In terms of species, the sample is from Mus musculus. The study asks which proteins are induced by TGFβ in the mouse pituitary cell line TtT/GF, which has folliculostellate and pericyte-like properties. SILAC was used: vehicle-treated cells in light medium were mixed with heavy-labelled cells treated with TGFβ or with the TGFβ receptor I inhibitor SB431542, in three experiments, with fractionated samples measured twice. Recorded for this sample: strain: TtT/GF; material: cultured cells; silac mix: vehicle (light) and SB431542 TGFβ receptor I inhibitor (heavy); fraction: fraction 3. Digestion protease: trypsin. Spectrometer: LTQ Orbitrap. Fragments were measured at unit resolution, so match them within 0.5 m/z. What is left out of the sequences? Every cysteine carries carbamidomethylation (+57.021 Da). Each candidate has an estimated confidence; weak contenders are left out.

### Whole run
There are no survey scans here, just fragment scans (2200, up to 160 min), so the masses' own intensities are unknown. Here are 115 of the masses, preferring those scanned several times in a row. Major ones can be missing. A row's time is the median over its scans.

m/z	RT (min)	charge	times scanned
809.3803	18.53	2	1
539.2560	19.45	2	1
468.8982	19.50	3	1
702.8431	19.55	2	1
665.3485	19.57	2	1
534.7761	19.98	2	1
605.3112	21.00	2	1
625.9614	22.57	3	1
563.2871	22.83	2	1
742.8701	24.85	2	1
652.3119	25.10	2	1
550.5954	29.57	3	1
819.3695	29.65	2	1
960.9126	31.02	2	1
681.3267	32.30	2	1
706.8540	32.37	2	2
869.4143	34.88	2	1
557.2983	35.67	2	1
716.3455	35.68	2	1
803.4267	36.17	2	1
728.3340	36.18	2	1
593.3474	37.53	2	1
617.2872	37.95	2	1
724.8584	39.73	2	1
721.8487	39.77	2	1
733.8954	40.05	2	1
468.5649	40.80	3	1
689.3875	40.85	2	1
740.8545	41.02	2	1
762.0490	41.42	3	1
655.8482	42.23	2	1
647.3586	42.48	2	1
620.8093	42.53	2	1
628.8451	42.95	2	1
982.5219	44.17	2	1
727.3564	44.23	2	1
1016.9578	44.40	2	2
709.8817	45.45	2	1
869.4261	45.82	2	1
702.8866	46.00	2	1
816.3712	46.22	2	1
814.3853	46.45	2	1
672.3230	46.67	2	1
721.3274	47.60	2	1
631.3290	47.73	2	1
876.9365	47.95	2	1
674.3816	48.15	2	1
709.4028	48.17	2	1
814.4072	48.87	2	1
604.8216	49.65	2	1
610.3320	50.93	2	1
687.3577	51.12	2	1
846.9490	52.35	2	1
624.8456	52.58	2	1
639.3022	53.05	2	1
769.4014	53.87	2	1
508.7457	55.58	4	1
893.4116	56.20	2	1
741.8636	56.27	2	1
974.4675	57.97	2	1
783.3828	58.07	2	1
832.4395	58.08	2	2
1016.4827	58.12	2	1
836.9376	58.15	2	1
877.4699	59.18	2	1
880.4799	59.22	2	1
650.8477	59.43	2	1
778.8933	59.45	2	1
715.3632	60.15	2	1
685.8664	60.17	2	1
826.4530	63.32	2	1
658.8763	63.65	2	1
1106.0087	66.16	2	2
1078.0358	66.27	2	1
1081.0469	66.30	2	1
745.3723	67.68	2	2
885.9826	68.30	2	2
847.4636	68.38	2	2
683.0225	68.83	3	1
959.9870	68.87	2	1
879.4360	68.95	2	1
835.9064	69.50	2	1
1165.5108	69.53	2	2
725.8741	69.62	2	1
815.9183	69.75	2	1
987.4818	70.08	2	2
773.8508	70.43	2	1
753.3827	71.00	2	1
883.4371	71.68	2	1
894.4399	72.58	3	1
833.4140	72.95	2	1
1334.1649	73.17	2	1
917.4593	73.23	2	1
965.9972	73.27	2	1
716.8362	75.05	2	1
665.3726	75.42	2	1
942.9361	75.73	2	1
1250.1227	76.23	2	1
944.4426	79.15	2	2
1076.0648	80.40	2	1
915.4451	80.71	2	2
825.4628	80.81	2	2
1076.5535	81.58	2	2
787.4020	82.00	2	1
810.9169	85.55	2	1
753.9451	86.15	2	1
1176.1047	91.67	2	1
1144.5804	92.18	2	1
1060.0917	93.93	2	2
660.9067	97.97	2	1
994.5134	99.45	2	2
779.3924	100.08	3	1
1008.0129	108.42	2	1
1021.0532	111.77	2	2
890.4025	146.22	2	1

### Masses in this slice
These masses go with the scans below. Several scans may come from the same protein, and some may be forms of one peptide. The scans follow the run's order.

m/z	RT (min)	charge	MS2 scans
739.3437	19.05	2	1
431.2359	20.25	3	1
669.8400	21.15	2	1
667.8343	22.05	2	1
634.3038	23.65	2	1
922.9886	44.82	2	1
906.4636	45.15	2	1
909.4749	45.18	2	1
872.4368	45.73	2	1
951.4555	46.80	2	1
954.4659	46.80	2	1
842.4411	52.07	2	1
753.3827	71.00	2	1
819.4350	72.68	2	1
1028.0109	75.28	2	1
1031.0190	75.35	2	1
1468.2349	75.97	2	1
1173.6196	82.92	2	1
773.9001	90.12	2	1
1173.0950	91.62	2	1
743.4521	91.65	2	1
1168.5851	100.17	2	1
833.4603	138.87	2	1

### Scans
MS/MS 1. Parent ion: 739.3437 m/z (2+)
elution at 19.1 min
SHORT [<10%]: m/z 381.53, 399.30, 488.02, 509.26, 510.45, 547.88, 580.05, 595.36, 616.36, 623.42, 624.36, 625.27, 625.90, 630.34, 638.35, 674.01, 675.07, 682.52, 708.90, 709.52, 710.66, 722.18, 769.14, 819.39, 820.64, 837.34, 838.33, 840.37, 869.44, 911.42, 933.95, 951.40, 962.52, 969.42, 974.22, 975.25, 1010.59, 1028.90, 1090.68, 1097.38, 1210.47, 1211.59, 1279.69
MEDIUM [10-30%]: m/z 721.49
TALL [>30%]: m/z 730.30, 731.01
Ion assignments:
- 509.26: y(4)
- 709.52: y(6) +AE
- 837.34: y(7) +Q
- 974.22: y(8) +H
- 488.02: y(8)++
- 675.07: y(11)++ +VCD
- 769.14: b(6)
- 730.30: precursor-H2O++
- 510.45: y(4) 13C
- 710.66: y(6) 13C
- 838.33: y(7) 13C
- 975.25: y(8) 13C
Match: EVCDHQAEQLSR[Label:13C(6)] - 99%
From: Cytospin-B (Specc1, Q5SXY1)

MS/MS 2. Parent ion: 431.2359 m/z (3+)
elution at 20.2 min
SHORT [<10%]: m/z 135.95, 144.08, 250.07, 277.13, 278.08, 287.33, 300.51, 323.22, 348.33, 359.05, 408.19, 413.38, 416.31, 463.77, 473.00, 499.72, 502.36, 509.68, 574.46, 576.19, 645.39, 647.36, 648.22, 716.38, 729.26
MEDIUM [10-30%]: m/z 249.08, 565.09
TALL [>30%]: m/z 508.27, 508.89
Ion assignments:
- 287.33: y(2) +K[Label:13C(6)]K[Label:13C(6)]
- 574.46: y(5) +GDD
- 645.39: y(6) +A
- 716.38: y(7) +A
- 408.19: y(8)++ +V
- 473.00: y(9)++ +E
- 508.27: y(10)++ +A
- 565.09: y(11)++ +L
- 277.13: b(2) +YL
- 576.19: b(5) +AEV
- 647.36: b(6) +A
- 249.08: a(2)
Match: YLAEVAAGDDK[Label:13C(6)]K[Label:13C(6)] - 99%
From: 14-3-3 protein zeta/delta (Ywhaz, P63101)

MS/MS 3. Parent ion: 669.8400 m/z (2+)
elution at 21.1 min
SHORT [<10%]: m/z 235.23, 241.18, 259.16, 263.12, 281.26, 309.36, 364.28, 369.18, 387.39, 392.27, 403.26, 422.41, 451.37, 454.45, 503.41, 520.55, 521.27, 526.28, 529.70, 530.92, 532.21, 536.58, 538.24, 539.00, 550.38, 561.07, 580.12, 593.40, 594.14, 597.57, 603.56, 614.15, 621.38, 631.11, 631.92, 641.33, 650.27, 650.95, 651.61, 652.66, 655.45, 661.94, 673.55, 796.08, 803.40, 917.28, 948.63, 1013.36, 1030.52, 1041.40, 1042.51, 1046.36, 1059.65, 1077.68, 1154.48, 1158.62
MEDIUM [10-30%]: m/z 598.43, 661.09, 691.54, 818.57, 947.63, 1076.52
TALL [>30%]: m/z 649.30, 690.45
Ion assignments:
- 309.36: y(2) +QR[Label:13C(6)]
- 422.41: y(3) +L
- 593.40: y(5) +GN
- 690.45: y(6) +P
- 818.57: y(7) +Q
- 947.63: y(8) +E
- 1076.52: y(9) +E
- 539.00: y(9)++
- 263.12: b(2) +YV
- 392.27: b(3) +E
- 521.27: b(4) +E
- 649.30: b(5) +Q
- 1030.52: b(9)
- 1059.65: y(9)-NH3
- 503.41: b(4)-H2O
- 235.23: a(2)
- 661.09: precursor-H2O++
- 650.27: b(5) 13C
- 691.54: y(6) 13C
- 948.63: y(8) 13C
- 1077.68: y(9) 13C
Match: YVEEQPGNLQR[Label:13C(6)] - 99%
From: MICOS complex subunit Mic27 (Apool, Q78IK4)

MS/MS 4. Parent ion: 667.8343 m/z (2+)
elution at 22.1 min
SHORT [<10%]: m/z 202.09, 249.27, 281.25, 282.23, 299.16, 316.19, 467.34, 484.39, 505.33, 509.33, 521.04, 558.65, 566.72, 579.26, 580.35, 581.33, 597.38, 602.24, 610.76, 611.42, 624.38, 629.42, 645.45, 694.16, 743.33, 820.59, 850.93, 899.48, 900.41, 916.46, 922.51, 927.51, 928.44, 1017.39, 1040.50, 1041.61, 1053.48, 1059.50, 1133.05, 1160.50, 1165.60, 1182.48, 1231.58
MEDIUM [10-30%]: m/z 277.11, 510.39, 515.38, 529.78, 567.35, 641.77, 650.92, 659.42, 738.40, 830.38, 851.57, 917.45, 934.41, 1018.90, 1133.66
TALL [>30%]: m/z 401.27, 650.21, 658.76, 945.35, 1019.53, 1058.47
Ion assignments:
- 282.23: y(2) +EK[Label:13C(6)]
- 509.33: y(4) +NL
- 624.38: y(5) +D
- 738.40: y(6) +N
- 851.57: y(7) +L
- 1019.53: y(9) +PA
- 510.39: y(9)++
- 1133.66: y(10) +N
- 567.35: y(10)++
- 202.09: b(2) +NS
- 316.19: b(3) +N
- 484.39: b(5) +PA
- 597.38: b(6) +L
- 1053.48: b(10)
- 1182.48: b(11) +E
- 299.16: b(3)-NH3
- 467.34: b(5)-NH3
- 579.26: b(6)-H2O
- 580.35: b(6)-NH3
- 1165.60: b(11)-NH3
- 658.76: precursor-H2O++
- 581.33: b(6)-NH3 13C
Match: NSNPALNDNLEK[Label:13C(6)] - 99%
From: Chloride intracellular channel protein 1 (Clic1, Q9Z1Q5)

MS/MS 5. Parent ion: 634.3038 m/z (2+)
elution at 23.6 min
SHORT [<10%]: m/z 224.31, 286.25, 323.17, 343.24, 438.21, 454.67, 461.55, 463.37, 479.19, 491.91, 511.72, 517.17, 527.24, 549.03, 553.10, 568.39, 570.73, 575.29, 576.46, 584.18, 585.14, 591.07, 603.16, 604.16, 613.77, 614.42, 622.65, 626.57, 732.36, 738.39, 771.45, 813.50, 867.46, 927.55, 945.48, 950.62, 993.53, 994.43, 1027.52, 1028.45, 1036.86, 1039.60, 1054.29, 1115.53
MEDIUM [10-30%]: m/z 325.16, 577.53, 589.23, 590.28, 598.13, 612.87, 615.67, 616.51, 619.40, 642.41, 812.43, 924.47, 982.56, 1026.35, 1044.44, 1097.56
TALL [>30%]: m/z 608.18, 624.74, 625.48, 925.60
Ion assignments:
- 224.31: y(2) +AK[Label:13C(6)]
- 323.17: y(3) +V
- 438.21: y(4) +D
- 642.41: y(6) +GF
- 771.45: y(7) +E
- 925.60: y(9) +PG
- 463.37: y(9)++
- 982.56: y(10) +G
- 491.91: y(10)++
- 1039.60: y(11) +G
- 549.03: y(12)++ +G
- 577.53: y(13)++ +G
- 286.25: b(5)
- 343.24: b(6) +G
- 945.48: b(12)
- 1044.44: b(13) +V
- 1115.53: b(14) +A
- 325.16: b(6)-H2O
- 479.19: b(8)-H2O
- 812.43: b(11)-H2O
- 927.55: b(12)-H2O
- 1097.56: b(14)-H2O
- 625.48: precursor-H2O++
- 813.50: b(11)-H2O 13C
Match: GGGGGGPGEGFDVAK[Label:13C(6)] - 99%
From: Developmentally-regulated GTP-binding protein 1 (Drg1, P32233)

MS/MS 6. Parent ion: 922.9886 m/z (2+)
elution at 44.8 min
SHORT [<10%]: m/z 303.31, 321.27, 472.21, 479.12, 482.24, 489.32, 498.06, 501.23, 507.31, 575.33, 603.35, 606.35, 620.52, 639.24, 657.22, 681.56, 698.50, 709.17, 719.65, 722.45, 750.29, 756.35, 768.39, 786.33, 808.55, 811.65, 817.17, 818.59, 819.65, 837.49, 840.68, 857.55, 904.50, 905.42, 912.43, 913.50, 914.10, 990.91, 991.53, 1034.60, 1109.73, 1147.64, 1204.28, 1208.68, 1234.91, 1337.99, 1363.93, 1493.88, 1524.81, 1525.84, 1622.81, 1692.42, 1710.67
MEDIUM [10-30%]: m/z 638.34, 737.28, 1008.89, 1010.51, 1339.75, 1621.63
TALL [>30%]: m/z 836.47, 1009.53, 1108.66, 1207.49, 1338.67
Ion assignments:
- 482.24: y(4)
- 912.43: y(8)
- 1009.53: y(9) +P
- 1108.66: y(10) +V
- 1207.49: y(11) +V
- 1338.67: y(12) +M
- 1524.81: y(14) +SV
- 321.27: b(3) +K[Label:13C(6)]GE
- 507.31: b(5) +SV
- 638.34: b(6) +M
- 737.28: b(7) +V
- 836.47: b(8) +V
- 1034.60: b(10) +PT
- 1147.64: b(11) +L
- 1621.63: b(15)
- 991.53: y(9)-H2O
- 303.31: b(3)-H2O
- 489.32: b(5)-H2O
- 808.55: a(8)
- 914.10: precursor-H2O++
- 639.24: b(6) 13C
- 837.49: b(8) 13C
- 913.50: y(8) 13C
- 1010.51: y(9) 13C
- 1109.73: y(10) 13C
- 1208.68: y(11) 13C
- 1339.75: y(12) 13C
- 1525.84: y(14) 13C
- 1622.81: b(15) 13C
Match: K[Label:13C(6)]GESVMVVPTLSEEEAK[Label:13C(6)] - 99%
From: Peroxiredoxin-6 (Prdx6, O08709)

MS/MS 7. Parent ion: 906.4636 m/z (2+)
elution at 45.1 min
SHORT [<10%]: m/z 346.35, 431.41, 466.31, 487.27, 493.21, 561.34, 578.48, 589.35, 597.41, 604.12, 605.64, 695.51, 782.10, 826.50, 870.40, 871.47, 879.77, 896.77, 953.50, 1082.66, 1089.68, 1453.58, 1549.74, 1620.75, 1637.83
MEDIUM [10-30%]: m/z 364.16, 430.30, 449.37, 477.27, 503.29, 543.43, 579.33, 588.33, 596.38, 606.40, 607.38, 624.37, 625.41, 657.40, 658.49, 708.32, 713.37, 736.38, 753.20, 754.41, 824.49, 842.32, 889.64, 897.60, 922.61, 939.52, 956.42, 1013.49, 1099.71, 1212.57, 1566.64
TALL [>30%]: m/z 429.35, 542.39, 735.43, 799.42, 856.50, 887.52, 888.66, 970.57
Ion assignments:
- 487.27: y(4)
- 588.33: y(5) +T
- 799.42: y(7) +PN
- 856.50: y(8) +G
- 970.57: y(9) +N
- 1212.57: y(11) +LE
- 735.43: y(13)++ +EQ
- 713.37: b(6)
- 842.32: b(7) +E
- 956.42: b(8) +N
- 1013.49: b(9) +G
- 1453.58: b(13)
- 1566.64: b(14) +L
- 1637.83: b(15) +A
- 953.50: y(9)-NH3
- 695.51: b(6)-H2O
- 824.49: b(7)-H2O
- 939.52: b(8)-NH3
- 1549.74: b(14)-NH3
- 1620.75: b(15)-NH3
- 897.60: precursor-H2O++
- 589.35: y(5) 13C
Match: TLQEQLENGPNTQLAR - 99%
From: Ribosome-binding protein 1 (Rrbp1, Q99PL5)

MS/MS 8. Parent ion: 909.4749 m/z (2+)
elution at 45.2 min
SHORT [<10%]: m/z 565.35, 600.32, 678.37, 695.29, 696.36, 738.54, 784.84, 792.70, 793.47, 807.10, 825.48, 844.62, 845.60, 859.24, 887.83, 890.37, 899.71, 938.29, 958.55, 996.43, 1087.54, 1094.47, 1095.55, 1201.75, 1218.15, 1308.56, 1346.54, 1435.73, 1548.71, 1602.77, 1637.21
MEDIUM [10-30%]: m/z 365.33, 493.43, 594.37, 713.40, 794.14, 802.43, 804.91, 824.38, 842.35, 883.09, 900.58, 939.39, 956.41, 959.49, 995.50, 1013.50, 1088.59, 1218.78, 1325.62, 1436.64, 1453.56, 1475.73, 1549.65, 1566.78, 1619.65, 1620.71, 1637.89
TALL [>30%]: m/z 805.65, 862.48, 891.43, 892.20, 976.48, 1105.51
Against scan 7, the neutral mass is about 6.02 Da heavier. The peaks in common include that scan's b(6), b(7), b(8), b(9), b(13), b(14) and b(15). Shifted by that mass: scan 7's y(4) to 493.43, y(5) to 594.37, y(7) to 805.65, y(8) to 862.48, y(9) to 976.48.
Ion assignments:
- 365.33: y(3) +LAR[Label:13C(6)]
- 493.43: y(4) +Q
- 594.37: y(5) +T
- 805.65: y(7) +PN
- 862.48: y(8) +G
- 976.48: y(9) +N
- 1105.51: y(10) +E
- 1218.78: y(11) +L
- 1346.54: y(12) +Q
- 1475.73: y(13) +E
- 738.54: y(13)++
- 802.43: y(14)++ +Q
- 859.24: y(15)++ +L
- 600.32: b(5)
- 713.40: b(6) +L
- 842.35: b(7) +E
- 956.41: b(8) +N
- 1013.50: b(9) +G
- 1325.62: b(12) +PNT
- 1453.56: b(13) +Q
- 1566.78: b(14) +L
- 1637.89: b(15) +A
- 844.62: y(8)-H2O
- 845.60: y(8)-NH3
- 958.55: y(9)-H2O
- 959.49: y(9)-NH3
- 1087.54: y(10)-H2O
- 1088.59: y(10)-NH3
- 1201.75: y(11)-NH3
- 793.47: y(14)-H2O++
- 695.29: b(6)-H2O
- 696.36: b(6)-NH3
- 824.38: b(7)-H2O
- 939.39: b(8)-NH3
- 995.50: b(9)-H2O
- 1308.56: b(12)-NH3
- 1435.73: b(13)-H2O
- 1436.64: b(13)-NH3
- 1548.71: b(14)-H2O
- 1549.65: b(14)-NH3
- 1619.65: b(15)-H2O
- 1620.71: b(15)-NH3
- 900.58: precursor-H2O++
Match: TLQEQLENGPNTQLAR[Label:13C(6)] - 99%
From: Ribosome-binding protein 1 (Rrbp1, Q99PL5)

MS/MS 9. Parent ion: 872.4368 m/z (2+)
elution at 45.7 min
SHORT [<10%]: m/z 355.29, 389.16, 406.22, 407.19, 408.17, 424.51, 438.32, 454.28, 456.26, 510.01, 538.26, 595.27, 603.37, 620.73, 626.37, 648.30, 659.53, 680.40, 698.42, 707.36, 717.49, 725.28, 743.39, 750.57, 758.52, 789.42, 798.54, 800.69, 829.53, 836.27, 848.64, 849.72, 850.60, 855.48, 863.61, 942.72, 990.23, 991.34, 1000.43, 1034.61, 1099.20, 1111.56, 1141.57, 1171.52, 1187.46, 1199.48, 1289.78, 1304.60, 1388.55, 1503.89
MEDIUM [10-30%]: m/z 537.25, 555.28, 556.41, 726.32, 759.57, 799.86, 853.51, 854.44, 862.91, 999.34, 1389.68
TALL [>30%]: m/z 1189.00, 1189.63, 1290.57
Ion assignments: none made
Match: unknown

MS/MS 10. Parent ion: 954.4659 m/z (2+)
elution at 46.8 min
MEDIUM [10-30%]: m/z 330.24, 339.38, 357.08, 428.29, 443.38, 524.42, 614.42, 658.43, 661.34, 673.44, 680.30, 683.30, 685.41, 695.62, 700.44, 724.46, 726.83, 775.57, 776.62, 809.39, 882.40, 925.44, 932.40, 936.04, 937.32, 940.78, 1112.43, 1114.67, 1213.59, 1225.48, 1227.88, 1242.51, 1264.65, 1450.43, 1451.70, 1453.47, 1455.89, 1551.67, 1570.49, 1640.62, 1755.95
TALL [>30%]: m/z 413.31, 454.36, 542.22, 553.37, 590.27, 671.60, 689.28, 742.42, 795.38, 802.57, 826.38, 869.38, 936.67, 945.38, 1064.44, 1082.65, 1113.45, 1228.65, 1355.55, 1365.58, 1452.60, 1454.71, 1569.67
Ion assignments:
- 454.36: y(4)
- 553.37: y(5) +V
- 826.38: y(7) +CL
- 925.44: y(8) +V
- 1113.45: y(10) +ST
- 1228.65: y(11) +D
- 1365.58: y(12) +H
- 683.30: y(12)++
- 1452.60: y(13) +S
- 726.83: y(13)++
- 869.38: y(15)++ +WV
- 357.08: b(3) +VAW
- 680.30: b(6) +VSH
- 795.38: b(7) +D
- 882.40: b(8) +S
- 1082.65: b(10) +TV
- 1242.51: b(11) +C
- 1355.55: b(12) +L
- 1454.71: b(13) +V
- 1569.67: b(14) +D
- 1640.62: b(15) +A
- 1755.95: b(16) +D
- 809.39: y(7)-NH3
- 1064.44: b(10)-H2O
- 428.29: a(4)
- 339.38: y(3) or b(3)-H2O
- 776.62: y(14)++ or b(14)-H2O++
- 1551.67: y(14) or b(14)-H2O
- 945.38: precursor-H2O++
- 1453.47: y(13) 13C
- 1455.89: b(13) 13C
- 1570.49: b(14) 13C
Match: VAWVSHDSTVCLVDADK[Label:13C(6)] - 99%
From: Actin-related protein 2/3 complex subunit 1B (Arpc1b, Q9WV32)

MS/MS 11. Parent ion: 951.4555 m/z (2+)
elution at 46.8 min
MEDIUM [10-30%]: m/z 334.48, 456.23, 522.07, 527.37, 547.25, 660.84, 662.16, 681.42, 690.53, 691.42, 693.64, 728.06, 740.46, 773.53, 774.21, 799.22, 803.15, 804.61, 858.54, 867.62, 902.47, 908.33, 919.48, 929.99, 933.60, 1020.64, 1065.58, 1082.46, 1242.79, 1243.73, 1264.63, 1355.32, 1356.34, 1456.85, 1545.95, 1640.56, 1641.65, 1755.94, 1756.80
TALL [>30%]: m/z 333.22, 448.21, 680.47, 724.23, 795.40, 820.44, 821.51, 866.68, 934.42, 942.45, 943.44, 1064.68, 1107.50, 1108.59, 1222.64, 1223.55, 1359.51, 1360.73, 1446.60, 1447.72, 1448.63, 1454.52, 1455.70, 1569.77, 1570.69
Against scan 10, this peptide measures about 6.02 Da lighter. The peaks in common include scan 10's b(6), b(7), b(10), b(11), b(13), b(14), b(15) and b(16). Shifted by that mass: that scan's y(4) to 448.21, y(5) to 547.25, y(7) to 820.44, y(8) to 919.48, y(10) to 1107.50.
Ion assignments:
- 333.22: y(3) +ADK
- 448.21: y(4) +D
- 547.25: y(5) +V
- 820.44: y(7) +CL
- 919.48: y(8) +V
- 1020.64: y(9) +T
- 1107.50: y(10) +S
- 1222.64: y(11) +D
- 1359.51: y(12) +H
- 1446.60: y(13) +S
- 724.23: y(13)++
- 1545.95: y(14) +V
- 773.53: y(14)++
- 866.68: y(15)++ +W
- 456.23: b(4)
- 680.47: b(6) +SH
- 795.40: b(7) +D
- 1082.46: b(10) +STV
- 1242.79: b(11) +C
- 1454.52: b(13) +LV
- 728.06: b(13)++
- 1569.77: b(14) +D
- 1640.56: b(15) +A
- 1755.94: b(16) +D
- 662.16: b(6)-H2O
- 942.45: precursor-H2O++
- 681.42: b(6) 13C
- 1108.59: y(10) 13C
- 1223.55: y(11) 13C
- 1447.72: y(13) 13C
- 1455.70: b(13) 13C
- 1641.65: b(15) 13C
- 1756.80: b(16) 13C
Match: VAWVSHDSTVCLVDADK - 99%
From: Actin-related protein 2/3 complex subunit 1B (Arpc1b, Q9WV32)

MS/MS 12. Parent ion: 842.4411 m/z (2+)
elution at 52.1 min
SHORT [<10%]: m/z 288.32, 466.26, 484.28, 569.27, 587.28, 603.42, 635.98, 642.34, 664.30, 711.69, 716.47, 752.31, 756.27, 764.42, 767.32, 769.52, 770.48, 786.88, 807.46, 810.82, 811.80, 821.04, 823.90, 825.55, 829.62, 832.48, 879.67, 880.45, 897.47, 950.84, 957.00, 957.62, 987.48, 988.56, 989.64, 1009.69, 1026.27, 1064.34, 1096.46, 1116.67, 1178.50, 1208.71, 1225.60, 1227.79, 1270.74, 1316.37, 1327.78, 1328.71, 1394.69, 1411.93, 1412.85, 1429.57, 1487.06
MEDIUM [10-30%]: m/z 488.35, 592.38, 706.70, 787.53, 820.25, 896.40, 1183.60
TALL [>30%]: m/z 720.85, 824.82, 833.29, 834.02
Ion assignments:
- 488.35: y(4)
- 603.42: y(5) +D
- 716.47: y(6) +L
- 787.53: y(7) +A
- 957.62: y(9) +GI
- 1183.60: y(11) +PE
- 592.38: y(11)++
- 1270.74: y(12) +S
- 635.98: y(12)++
- 1327.78: y(13) +G
- 720.85: y(14)++ +L
- 897.47: b(9)
- 770.48: y(7)-NH3
- 484.28: b(5)-NH3
- 767.32: b(8)-NH3
- 880.45: b(9)-NH3
- 833.29: precursor-H2O++
- 1328.71: y(13) 13C
Match: QDLGSPEGIALDHLGR[Label:13C(6)] - 99%
From: Nidogen-1 (Nid1, P10493)

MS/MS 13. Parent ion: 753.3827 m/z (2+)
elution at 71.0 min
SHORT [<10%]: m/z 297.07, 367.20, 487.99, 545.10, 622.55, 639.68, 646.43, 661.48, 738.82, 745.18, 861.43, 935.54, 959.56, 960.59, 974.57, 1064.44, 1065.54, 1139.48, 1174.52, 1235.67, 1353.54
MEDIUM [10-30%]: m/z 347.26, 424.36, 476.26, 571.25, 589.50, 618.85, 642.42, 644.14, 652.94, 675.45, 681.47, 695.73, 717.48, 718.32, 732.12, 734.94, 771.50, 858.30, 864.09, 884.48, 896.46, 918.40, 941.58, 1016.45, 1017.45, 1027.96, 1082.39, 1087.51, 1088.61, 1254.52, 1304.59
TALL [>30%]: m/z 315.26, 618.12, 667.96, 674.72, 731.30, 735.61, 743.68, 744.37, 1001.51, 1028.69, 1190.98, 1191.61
Ion assignments:
- 367.20: y(3) +DVK[Label:13C(6)]
- 424.36: y(4) +G
- 571.25: y(5) +F
- 642.42: y(6) +A
- 771.50: y(7) +E
- 884.48: y(8) +L
- 941.58: y(9) +G
- 1028.69: y(10) +S
- 1191.61: y(11) +Y
- 1304.59: y(12) +I
- 652.94: y(12)++
- 315.26: b(3) +NSI
- 622.55: b(6) +YSG
- 735.61: b(7) +L
- 935.54: b(9) +EA
- 1082.39: b(10) +F
- 1139.48: b(11) +G
- 1254.52: b(12) +D
- 1353.54: b(13) +V
- 1174.52: y(11)-NH3
- 297.07: b(3)-H2O
- 717.48: b(7)-H2O
- 918.40: b(9)-NH3
- 1064.44: b(10)-H2O
- 1065.54: b(10)-NH3
- 744.37: precursor-H2O++
Match: NSIYSGLEAFGDVK[Label:13C(6)] - 99%
From: Hydroxymethylglutaryl-CoA synthase, cytoplasmic (Hmgcs1, Q8JZK9)

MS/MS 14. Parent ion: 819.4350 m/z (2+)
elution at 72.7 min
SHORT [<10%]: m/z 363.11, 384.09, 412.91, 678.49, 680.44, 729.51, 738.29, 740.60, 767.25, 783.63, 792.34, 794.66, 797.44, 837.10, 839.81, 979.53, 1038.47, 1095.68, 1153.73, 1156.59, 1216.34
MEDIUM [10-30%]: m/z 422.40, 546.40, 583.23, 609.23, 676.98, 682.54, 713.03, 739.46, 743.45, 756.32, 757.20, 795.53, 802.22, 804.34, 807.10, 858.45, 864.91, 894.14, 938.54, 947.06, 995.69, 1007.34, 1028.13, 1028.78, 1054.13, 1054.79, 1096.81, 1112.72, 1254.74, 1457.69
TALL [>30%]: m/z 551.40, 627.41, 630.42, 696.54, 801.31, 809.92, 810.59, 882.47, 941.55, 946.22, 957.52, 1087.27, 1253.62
Ion assignments:
- 422.40: y(3) +QLR[Label:13C(6)]
- 551.40: y(4) +E
- 682.54: y(5) +M
- 795.53: y(6) +L
- 882.47: y(7) +S
- 995.69: y(8) +L
- 1096.81: y(9) +T
- 676.98: y(12)++ +AGQ
- 756.32: b(8)
- 1457.69: b(14)
- 739.46: b(8)-NH3
- 938.54: b(10)-H2O
- 810.59: precursor-H2O++
Match: GEVAGQTLSLMEQLR[Label:13C(6)] - 99%
From: Glutamine--tRNA ligase (Qars1, Q8BML9)

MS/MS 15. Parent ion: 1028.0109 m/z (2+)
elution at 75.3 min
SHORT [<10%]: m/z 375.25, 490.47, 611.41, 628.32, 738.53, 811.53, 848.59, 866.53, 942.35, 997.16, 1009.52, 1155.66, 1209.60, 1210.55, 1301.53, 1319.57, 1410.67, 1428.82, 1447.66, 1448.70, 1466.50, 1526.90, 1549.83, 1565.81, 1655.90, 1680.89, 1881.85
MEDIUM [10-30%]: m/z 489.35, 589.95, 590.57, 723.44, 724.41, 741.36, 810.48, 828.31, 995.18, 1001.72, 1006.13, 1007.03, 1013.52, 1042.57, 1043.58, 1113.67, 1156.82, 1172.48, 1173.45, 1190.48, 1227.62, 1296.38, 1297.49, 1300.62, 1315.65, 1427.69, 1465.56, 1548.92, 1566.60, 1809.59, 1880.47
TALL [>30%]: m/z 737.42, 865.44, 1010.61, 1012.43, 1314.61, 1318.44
Ion assignments:
- 375.25: y(3) +EAR
- 489.35: y(4) +N
- 590.57: y(5) +T
- 737.42: y(6) +F
- 865.44: y(7) +Q
- 1012.43: y(8) +F
- 1113.67: y(9) +T
- 1227.62: y(10) +N
- 1314.61: y(11) +S
- 1427.69: y(12) +L
- 1526.90: y(13) +V
- 1655.90: y(14) +E
- 628.32: b(6)
- 741.36: b(7) +L
- 828.31: b(8) +S
- 942.35: b(9) +N
- 1043.58: b(10) +T
- 1190.48: b(11) +F
- 1318.44: b(12) +Q
- 1465.56: b(13) +F
- 1566.60: b(14) +T
- 1680.89: b(15) +N
- 848.59: y(7)-NH3
- 1209.60: y(10)-H2O
- 1210.55: y(10)-NH3
- 1297.49: y(11)-NH3
- 1410.67: y(12)-NH3
- 611.41: b(6)-NH3
- 723.44: b(7)-H2O
- 810.48: b(8)-H2O
- 1172.48: b(11)-H2O
- 1300.62: b(12)-H2O
- 1447.66: b(13)-H2O
- 1448.70: b(13)-NH3
- 1548.92: b(14)-H2O
- 738.53: y(6) 13C
- 866.53: y(7) 13C
- 1013.52: y(8) 13C
- 1173.45: b(11)-H2O 13C
- 1301.53: b(12)-H2O 13C
- 1315.65: y(11) 13C
- 1319.57: b(12) 13C
- 1428.82: y(12) 13C
- 1466.50: b(13) 13C
Match: ATNIEVLSNTFQFTNEAR - 99%
From: Cold shock domain-containing protein E1 (Csde1, Q91W50)

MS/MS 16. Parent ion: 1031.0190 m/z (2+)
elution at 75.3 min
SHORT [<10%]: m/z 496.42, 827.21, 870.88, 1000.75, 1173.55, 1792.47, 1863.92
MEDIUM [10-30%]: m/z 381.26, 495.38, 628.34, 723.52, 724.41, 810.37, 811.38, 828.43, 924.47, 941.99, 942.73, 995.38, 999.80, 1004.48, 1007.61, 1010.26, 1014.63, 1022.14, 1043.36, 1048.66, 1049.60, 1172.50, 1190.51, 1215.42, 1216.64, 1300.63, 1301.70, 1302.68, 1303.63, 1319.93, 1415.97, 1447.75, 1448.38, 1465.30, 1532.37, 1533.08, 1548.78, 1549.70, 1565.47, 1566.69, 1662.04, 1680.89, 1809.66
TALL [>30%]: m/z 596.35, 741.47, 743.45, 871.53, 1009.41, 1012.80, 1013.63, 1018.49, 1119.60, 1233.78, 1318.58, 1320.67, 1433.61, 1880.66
Compared with scan 15, the neutral mass is about 6.02 Da heavier. Recurring here: scan 15's b(7), b(8), b(9), b(10), b(11), b(12), b(14) and b(15). Shifted by that mass: scan 15's y(3) to 381.26, y(4) to 495.38, y(5) to 596.35, y(6) to 743.45, y(7) to 871.53.
Ion assignments:
- 381.26: y(3) +EAR[Label:13C(6)]
- 495.38: y(4) +N
- 596.35: y(5) +T
- 743.45: y(6) +F
- 871.53: y(7) +Q
- 1018.49: y(8) +F
- 1119.60: y(9) +T
- 1233.78: y(10) +N
- 1320.67: y(11) +S
- 1433.61: y(12) +L
- 1662.04: y(14) +EV
- 628.34: b(6)
- 741.47: b(7) +L
- 828.43: b(8) +S
- 942.73: b(9) +N
- 1043.36: b(10) +T
- 1190.51: b(11) +F
- 1318.58: b(12) +Q
- 1566.69: b(14) +FT
- 1680.89: b(15) +N
- 1880.66: b(17) +EA
- 1216.64: y(10)-NH3
- 1302.68: y(11)-H2O
- 1303.63: y(11)-NH3
- 723.52: b(7)-H2O
- 810.37: b(8)-H2O
- 924.47: b(9)-H2O
- 1172.50: b(11)-H2O
- 1300.63: b(12)-H2O
- 1447.75: b(13)-H2O
- 1548.78: b(14)-H2O
- 1863.92: b(17)-NH3
- 1022.14: precursor-H2O++
- 496.42: y(4) 13C
- 1173.55: b(11)-H2O 13C
- 1549.70: b(14)-H2O 13C
Match: ATNIEVLSNTFQFTNEAR[Label:13C(6)] - 99%
From: Cold shock domain-containing protein E1 (Csde1, Q91W50)

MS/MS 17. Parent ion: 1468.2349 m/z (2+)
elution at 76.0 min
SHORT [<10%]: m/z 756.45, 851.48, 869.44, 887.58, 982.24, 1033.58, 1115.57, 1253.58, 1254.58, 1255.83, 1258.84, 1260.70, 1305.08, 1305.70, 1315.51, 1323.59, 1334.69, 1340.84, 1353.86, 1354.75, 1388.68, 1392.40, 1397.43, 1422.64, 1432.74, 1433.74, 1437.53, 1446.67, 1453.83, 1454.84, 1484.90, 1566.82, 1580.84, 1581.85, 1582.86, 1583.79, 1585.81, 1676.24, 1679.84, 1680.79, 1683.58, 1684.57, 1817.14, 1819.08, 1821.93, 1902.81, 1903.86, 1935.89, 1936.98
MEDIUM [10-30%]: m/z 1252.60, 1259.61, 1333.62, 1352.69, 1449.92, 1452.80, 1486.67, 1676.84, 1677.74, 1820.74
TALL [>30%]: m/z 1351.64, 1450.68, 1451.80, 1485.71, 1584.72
Ion assignments:
- 1033.58: y(9)
- 1259.61: y(11) +PE
- 1388.68: y(12) +E
- 1485.71: y(13) +P
- 1584.72: y(14) +V
- 1820.74: y(16) +HV
- 1935.89: y(17) +D
- 1305.08: y(24)++
- 1115.57: b(12)
- 1252.60: b(13) +H
- 1351.64: b(14) +V
- 1450.68: b(15) +V
- 1676.84: b(17) +PE
- 1902.81: b(19) +PE
- 1566.82: y(14)-H2O
- 756.45: b(9)-H2O
- 869.44: b(10)-H2O
- 1333.62: b(14)-H2O
- 1432.74: b(15)-H2O or y(27)++
- 1253.58: b(13) 13C
- 1260.70: y(11) 13C
- 1334.69: b(14)-H2O 13C
- 1352.69: b(14) 13C
- 1451.80: b(15) 13C
- 1486.67: y(13) 13C
- 1585.81: y(14) 13C
- 1677.74: b(17) 13C
- 1821.93: y(16) 13C
- 1903.86: b(19) 13C
- 1936.98: y(17) 13C
Match: AALAGGTTMIIDHVVPEPESSLTEAYEK[Label:13C(6)] - 99%
From: Dihydropyrimidinase-related protein 3 (Dpysl3, Q62188)

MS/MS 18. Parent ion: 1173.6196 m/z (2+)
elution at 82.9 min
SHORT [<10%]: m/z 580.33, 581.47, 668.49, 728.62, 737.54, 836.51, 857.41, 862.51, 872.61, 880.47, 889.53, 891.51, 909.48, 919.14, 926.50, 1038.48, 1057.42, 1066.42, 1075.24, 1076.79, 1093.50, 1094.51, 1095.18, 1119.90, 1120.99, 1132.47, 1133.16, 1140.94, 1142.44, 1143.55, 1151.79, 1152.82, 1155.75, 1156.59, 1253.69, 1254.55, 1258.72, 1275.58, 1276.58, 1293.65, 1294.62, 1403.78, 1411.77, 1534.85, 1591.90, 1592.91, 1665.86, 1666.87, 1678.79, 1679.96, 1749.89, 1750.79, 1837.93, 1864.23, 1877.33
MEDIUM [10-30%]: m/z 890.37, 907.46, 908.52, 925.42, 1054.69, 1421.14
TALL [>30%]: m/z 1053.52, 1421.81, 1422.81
Ion assignments:
- 857.41: y(7)
- 1053.52: y(9) +PV
- 1253.69: y(11) +SL
- 1421.81: y(13) +PA
- 1534.85: y(14) +I
- 1591.90: y(15) +G
- 1678.79: y(16) +S
- 1749.89: y(17) +A
- 1094.51: y(22)++
- 925.42: b(11)
- 1093.50: b(13) +PA
- 1293.65: b(15) +SL
- 1403.78: y(13)-H2O
- 580.33: b(7)-NH3
- 907.46: b(11)-H2O
- 1275.58: b(15)-H2O
- 1276.58: b(15)-NH3
- 926.50: b(11) 13C
- 1054.69: y(9) 13C
- 1254.55: y(11) 13C
- 1294.62: b(15) 13C
- 1422.81: y(13) 13C
- 1592.91: y(15) 13C
- 1679.96: y(16) 13C
- 1750.79: y(17) 13C
Match: ASGPGLNASGIPASLPVEFTIDAR[Label:13C(6)] - 99%
From: Filamin-C (Flnc, Q8VHX6)

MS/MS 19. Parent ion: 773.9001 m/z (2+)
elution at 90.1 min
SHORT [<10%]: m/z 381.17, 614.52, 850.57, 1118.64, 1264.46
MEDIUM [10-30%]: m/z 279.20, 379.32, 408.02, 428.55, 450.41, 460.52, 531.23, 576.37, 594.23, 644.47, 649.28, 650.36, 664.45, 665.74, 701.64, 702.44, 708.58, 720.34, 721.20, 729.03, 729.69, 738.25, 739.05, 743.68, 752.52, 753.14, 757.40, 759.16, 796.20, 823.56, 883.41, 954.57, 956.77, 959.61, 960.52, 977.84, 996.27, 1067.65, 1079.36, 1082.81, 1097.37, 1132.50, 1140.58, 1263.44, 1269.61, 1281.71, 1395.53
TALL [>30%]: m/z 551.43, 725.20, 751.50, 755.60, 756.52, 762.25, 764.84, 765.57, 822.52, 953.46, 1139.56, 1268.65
Ion assignments:
- 379.32: y(3) +ILK[Label:13C(6)]
- 450.41: y(4) +A
- 551.43: y(5) +T
- 664.45: y(6) +L
- 751.50: y(7) +S
- 822.52: y(8) +A
- 953.46: y(9) +M
- 1139.56: y(11) +GE
- 1268.65: y(12) +E
- 708.58: y(13)++ +F
- 279.20: b(2) +MF
- 408.02: b(3) +E
- 594.23: b(5) +GE
- 725.20: b(6) +M
- 796.20: b(7) +A
- 883.41: b(8) +S
- 996.27: b(9) +L
- 1097.37: b(10) +T
- 1079.36: b(10)-H2O
- 1263.44: b(12)-H2O
- 764.84: precursor-H2O++
- 752.52: y(7) 13C
- 823.56: y(8) 13C
- 954.57: y(9) 13C
- 1140.58: y(11) 13C
- 1264.46: b(12)-H2O 13C
- 1269.61: y(12) 13C
Match: MFEGEMASLTAILK[Label:13C(6)] - 99%
From: Ketosamine-3-kinase (Fn3krp, Q8K274)

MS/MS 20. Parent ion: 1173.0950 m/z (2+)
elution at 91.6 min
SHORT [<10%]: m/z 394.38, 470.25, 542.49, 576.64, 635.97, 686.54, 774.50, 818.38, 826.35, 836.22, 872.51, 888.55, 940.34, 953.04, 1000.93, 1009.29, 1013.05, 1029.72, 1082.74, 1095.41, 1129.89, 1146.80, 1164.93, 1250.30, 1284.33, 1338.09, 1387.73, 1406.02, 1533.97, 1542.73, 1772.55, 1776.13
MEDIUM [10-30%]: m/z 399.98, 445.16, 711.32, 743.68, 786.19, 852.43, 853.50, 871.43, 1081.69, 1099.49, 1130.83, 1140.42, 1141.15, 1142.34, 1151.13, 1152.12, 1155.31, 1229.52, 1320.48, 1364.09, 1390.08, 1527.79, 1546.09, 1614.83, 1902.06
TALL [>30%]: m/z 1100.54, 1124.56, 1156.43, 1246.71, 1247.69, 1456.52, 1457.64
Ion assignments:
- 445.16: y(4)
- 852.43: y(7) +FME
- 1246.71: y(11)
- 1456.52: y(13) +PL
- 1527.79: y(14) +A
- 1614.83: y(15) +S
- 1129.89: y(20)++
- 818.38: b(7)
- 1099.49: b(10) +APL
- 1229.52: y(11)-NH3
- 871.43: b(8)-H2O
- 1164.93: precursor-NH3++
- 1247.69: y(11) 13C
- 1457.64: y(13) 13C
Match: SLIEQCSAPLPPSIFMELANK - 90%
From: Farnesyl pyrophosphate synthase (Fdps, Q920E5)

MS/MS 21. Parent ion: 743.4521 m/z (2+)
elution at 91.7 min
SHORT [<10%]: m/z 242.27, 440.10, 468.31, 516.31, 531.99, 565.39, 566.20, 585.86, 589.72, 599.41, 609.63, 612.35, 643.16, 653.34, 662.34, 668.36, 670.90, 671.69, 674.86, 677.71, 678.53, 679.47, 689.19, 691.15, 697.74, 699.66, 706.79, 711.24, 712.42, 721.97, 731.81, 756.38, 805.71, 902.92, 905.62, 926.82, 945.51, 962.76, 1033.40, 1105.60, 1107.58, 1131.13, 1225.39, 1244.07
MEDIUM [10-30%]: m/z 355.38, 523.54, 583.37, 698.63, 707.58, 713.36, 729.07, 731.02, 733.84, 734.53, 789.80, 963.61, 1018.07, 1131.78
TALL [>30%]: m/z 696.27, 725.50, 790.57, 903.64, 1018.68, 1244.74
Ion assignments:
- 523.54: y(5)
- 790.57: y(8) +PGI
- 903.64: y(9) +L
- 1018.68: y(10) +D
- 1131.78: y(11) +L
- 1244.74: y(12) +L
- 242.27: b(2) +IQ
- 355.38: b(3) +L
- 468.31: b(4) +L
- 583.37: b(5) +D
- 696.27: b(6) +L
- 963.61: b(9) +PGI
- 565.39: b(5)-H2O
- 678.53: b(6)-H2O
- 945.51: b(9)-H2O
- 734.53: precursor-H2O++
Match: IQLLDLPGIIEGAK[Label:13C(6)] - 90%
From: Developmentally-regulated GTP-binding protein 1 (Drg1, P32233)

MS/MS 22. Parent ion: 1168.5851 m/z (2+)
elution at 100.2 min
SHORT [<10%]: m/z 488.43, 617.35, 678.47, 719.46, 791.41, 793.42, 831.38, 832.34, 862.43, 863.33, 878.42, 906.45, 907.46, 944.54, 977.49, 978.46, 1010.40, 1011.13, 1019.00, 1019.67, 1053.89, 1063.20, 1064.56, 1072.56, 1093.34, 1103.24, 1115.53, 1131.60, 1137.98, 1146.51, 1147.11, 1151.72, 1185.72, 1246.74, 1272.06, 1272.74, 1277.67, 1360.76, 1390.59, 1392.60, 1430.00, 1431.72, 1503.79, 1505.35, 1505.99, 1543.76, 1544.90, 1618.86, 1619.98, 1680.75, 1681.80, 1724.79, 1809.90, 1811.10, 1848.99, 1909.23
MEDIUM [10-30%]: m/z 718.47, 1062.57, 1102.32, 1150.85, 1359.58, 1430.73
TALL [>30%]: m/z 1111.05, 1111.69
Ion assignments:
- 488.43: y(3) +CFR[Label:13C(6)]
- 617.35: y(4) +E
- 718.47: y(5) +T
- 831.38: y(6) +I
- 944.54: y(7) +L
- 1072.56: y(8) +Q
- 1185.72: y(9) +L
- 1272.74: y(10) +S
- 1359.58: y(11) +S
- 1430.73: y(12) +A
- 1543.76: y(13) +L
- 1680.75: y(14) +H
- 1809.90: y(15) +E
- 1019.00: y(17)++ +QV
- 1062.57: y(18)++ +S
- 1111.05: y(19)++ +P
- 793.42: b(7)
- 906.45: b(8) +L
- 977.49: b(9) +A
- 1064.56: b(10) +S
- 1392.60: b(13) +SLQ
- 1618.86: b(15) +LI
- 1848.99: b(17) +TE
- 1102.32: y(19)-H2O++
- 719.46: y(5) 13C
- 832.34: y(6) 13C
- 907.46: b(8) 13C
- 978.46: b(9) 13C
- 1360.76: y(11) 13C
- 1431.72: y(12) 13C
- 1544.90: y(13) 13C
- 1619.98: b(15) 13C
- 1681.80: y(14) 13C
Match: DPSQVEHLASSLQLITECFR[Label:13C(6)] - 99%
From: Ataxin-10 (Atxn10, P28658)

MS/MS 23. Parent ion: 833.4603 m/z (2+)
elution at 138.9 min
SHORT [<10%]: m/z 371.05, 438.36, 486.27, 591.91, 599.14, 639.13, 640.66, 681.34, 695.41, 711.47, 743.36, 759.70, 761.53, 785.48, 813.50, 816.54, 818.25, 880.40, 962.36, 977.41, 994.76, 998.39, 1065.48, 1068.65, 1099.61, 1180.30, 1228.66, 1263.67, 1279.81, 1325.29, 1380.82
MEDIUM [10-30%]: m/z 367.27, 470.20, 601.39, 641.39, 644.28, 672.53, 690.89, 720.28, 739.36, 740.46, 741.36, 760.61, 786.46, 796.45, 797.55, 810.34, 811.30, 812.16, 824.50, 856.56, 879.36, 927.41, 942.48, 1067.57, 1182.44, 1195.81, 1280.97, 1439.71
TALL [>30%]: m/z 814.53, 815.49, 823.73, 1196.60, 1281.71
Ion assignments:
- 438.36: y(4)
- 994.76: y(9)
- 672.53: b(6)
- 785.48: b(7) +L
- 998.39: b(9) +NV
- 1099.61: b(10) +T
- 1228.66: b(11) +E
- 760.61: b(14)++ +PPP
- 977.41: y(9)-NH3
- 644.28: a(6)
Match: RSEVVTLNVTEPPPK - 90%
From: Fc receptor-like S, scavenger receptor (Fcrl2, Q91YK7)

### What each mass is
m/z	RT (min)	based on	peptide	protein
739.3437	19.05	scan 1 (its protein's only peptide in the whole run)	EVCDHQAEQLSR[Label:13C(6)]	Specc1 (rests on one peptide)
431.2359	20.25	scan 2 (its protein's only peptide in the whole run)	YLAEVAAGDDK[Label:13C(6)]K[Label:13C(6)]	Ywhaz (rests on one peptide)
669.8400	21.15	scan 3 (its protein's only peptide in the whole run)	YVEEQPGNLQR[Label:13C(6)]	Apool (rests on one peptide)
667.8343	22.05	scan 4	NSNPALNDNLEK[Label:13C(6)]	Clic1
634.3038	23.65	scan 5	GGGGGGPGEGFDVAK[Label:13C(6)]	Drg1
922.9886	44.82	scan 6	K[Label:13C(6)]GESVMVVPTLSEEEAK[Label:13C(6)]	Prdx6
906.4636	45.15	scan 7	TLQEQLENGPNTQLAR	Rrbp1
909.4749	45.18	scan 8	TLQEQLENGPNTQLAR[Label:13C(6)]	Rrbp1
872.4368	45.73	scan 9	unlabelled	-
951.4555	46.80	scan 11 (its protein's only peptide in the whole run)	VAWVSHDSTVCLVDADK	Arpc1b (rests on one peptide)
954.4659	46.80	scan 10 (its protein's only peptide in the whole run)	VAWVSHDSTVCLVDADK[Label:13C(6)]	Arpc1b (rests on one peptide)
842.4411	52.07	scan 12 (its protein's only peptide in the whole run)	QDLGSPEGIALDHLGR[Label:13C(6)]	Nid1 (rests on one peptide)
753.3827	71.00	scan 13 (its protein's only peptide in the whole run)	NSIYSGLEAFGDVK[Label:13C(6)]	Hmgcs1 (rests on one peptide)
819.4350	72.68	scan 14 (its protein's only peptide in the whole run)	GEVAGQTLSLMEQLR[Label:13C(6)]	Qars1 (rests on one peptide)
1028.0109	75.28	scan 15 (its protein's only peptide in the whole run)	ATNIEVLSNTFQFTNEAR	Csde1 (rests on one peptide)
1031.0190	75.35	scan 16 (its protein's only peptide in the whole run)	ATNIEVLSNTFQFTNEAR[Label:13C(6)]	Csde1 (rests on one peptide)
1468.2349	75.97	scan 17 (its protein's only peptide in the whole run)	AALAGGTTMIIDHVVPEPESSLTEAYEK[Label:13C(6)]	Dpysl3 (rests on one peptide)
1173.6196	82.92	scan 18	ASGPGLNASGIPASLPVEFTIDAR[Label:13C(6)]	Flnc
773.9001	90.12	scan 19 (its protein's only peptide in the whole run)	MFEGEMASLTAILK[Label:13C(6)]	Fn3krp (rests on one peptide)
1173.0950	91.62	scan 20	SLIEQCSAPLPPSIFMELANK	Fdps
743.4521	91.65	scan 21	IQLLDLPGIIEGAK[Label:13C(6)]	Drg1
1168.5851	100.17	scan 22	DPSQVEHLASSLQLITECFR[Label:13C(6)]	Atxn10
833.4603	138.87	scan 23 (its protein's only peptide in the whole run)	RSEVVTLNVTEPPPK	Fcrl2 (rests on one peptide)

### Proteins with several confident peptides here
- Scans 5 and 21: 2 peptides of Developmentally-regulated GTP-binding protein 1 (Drg1, P32233). These scans cover residues 47-61 and 113-126 of its 367 residues.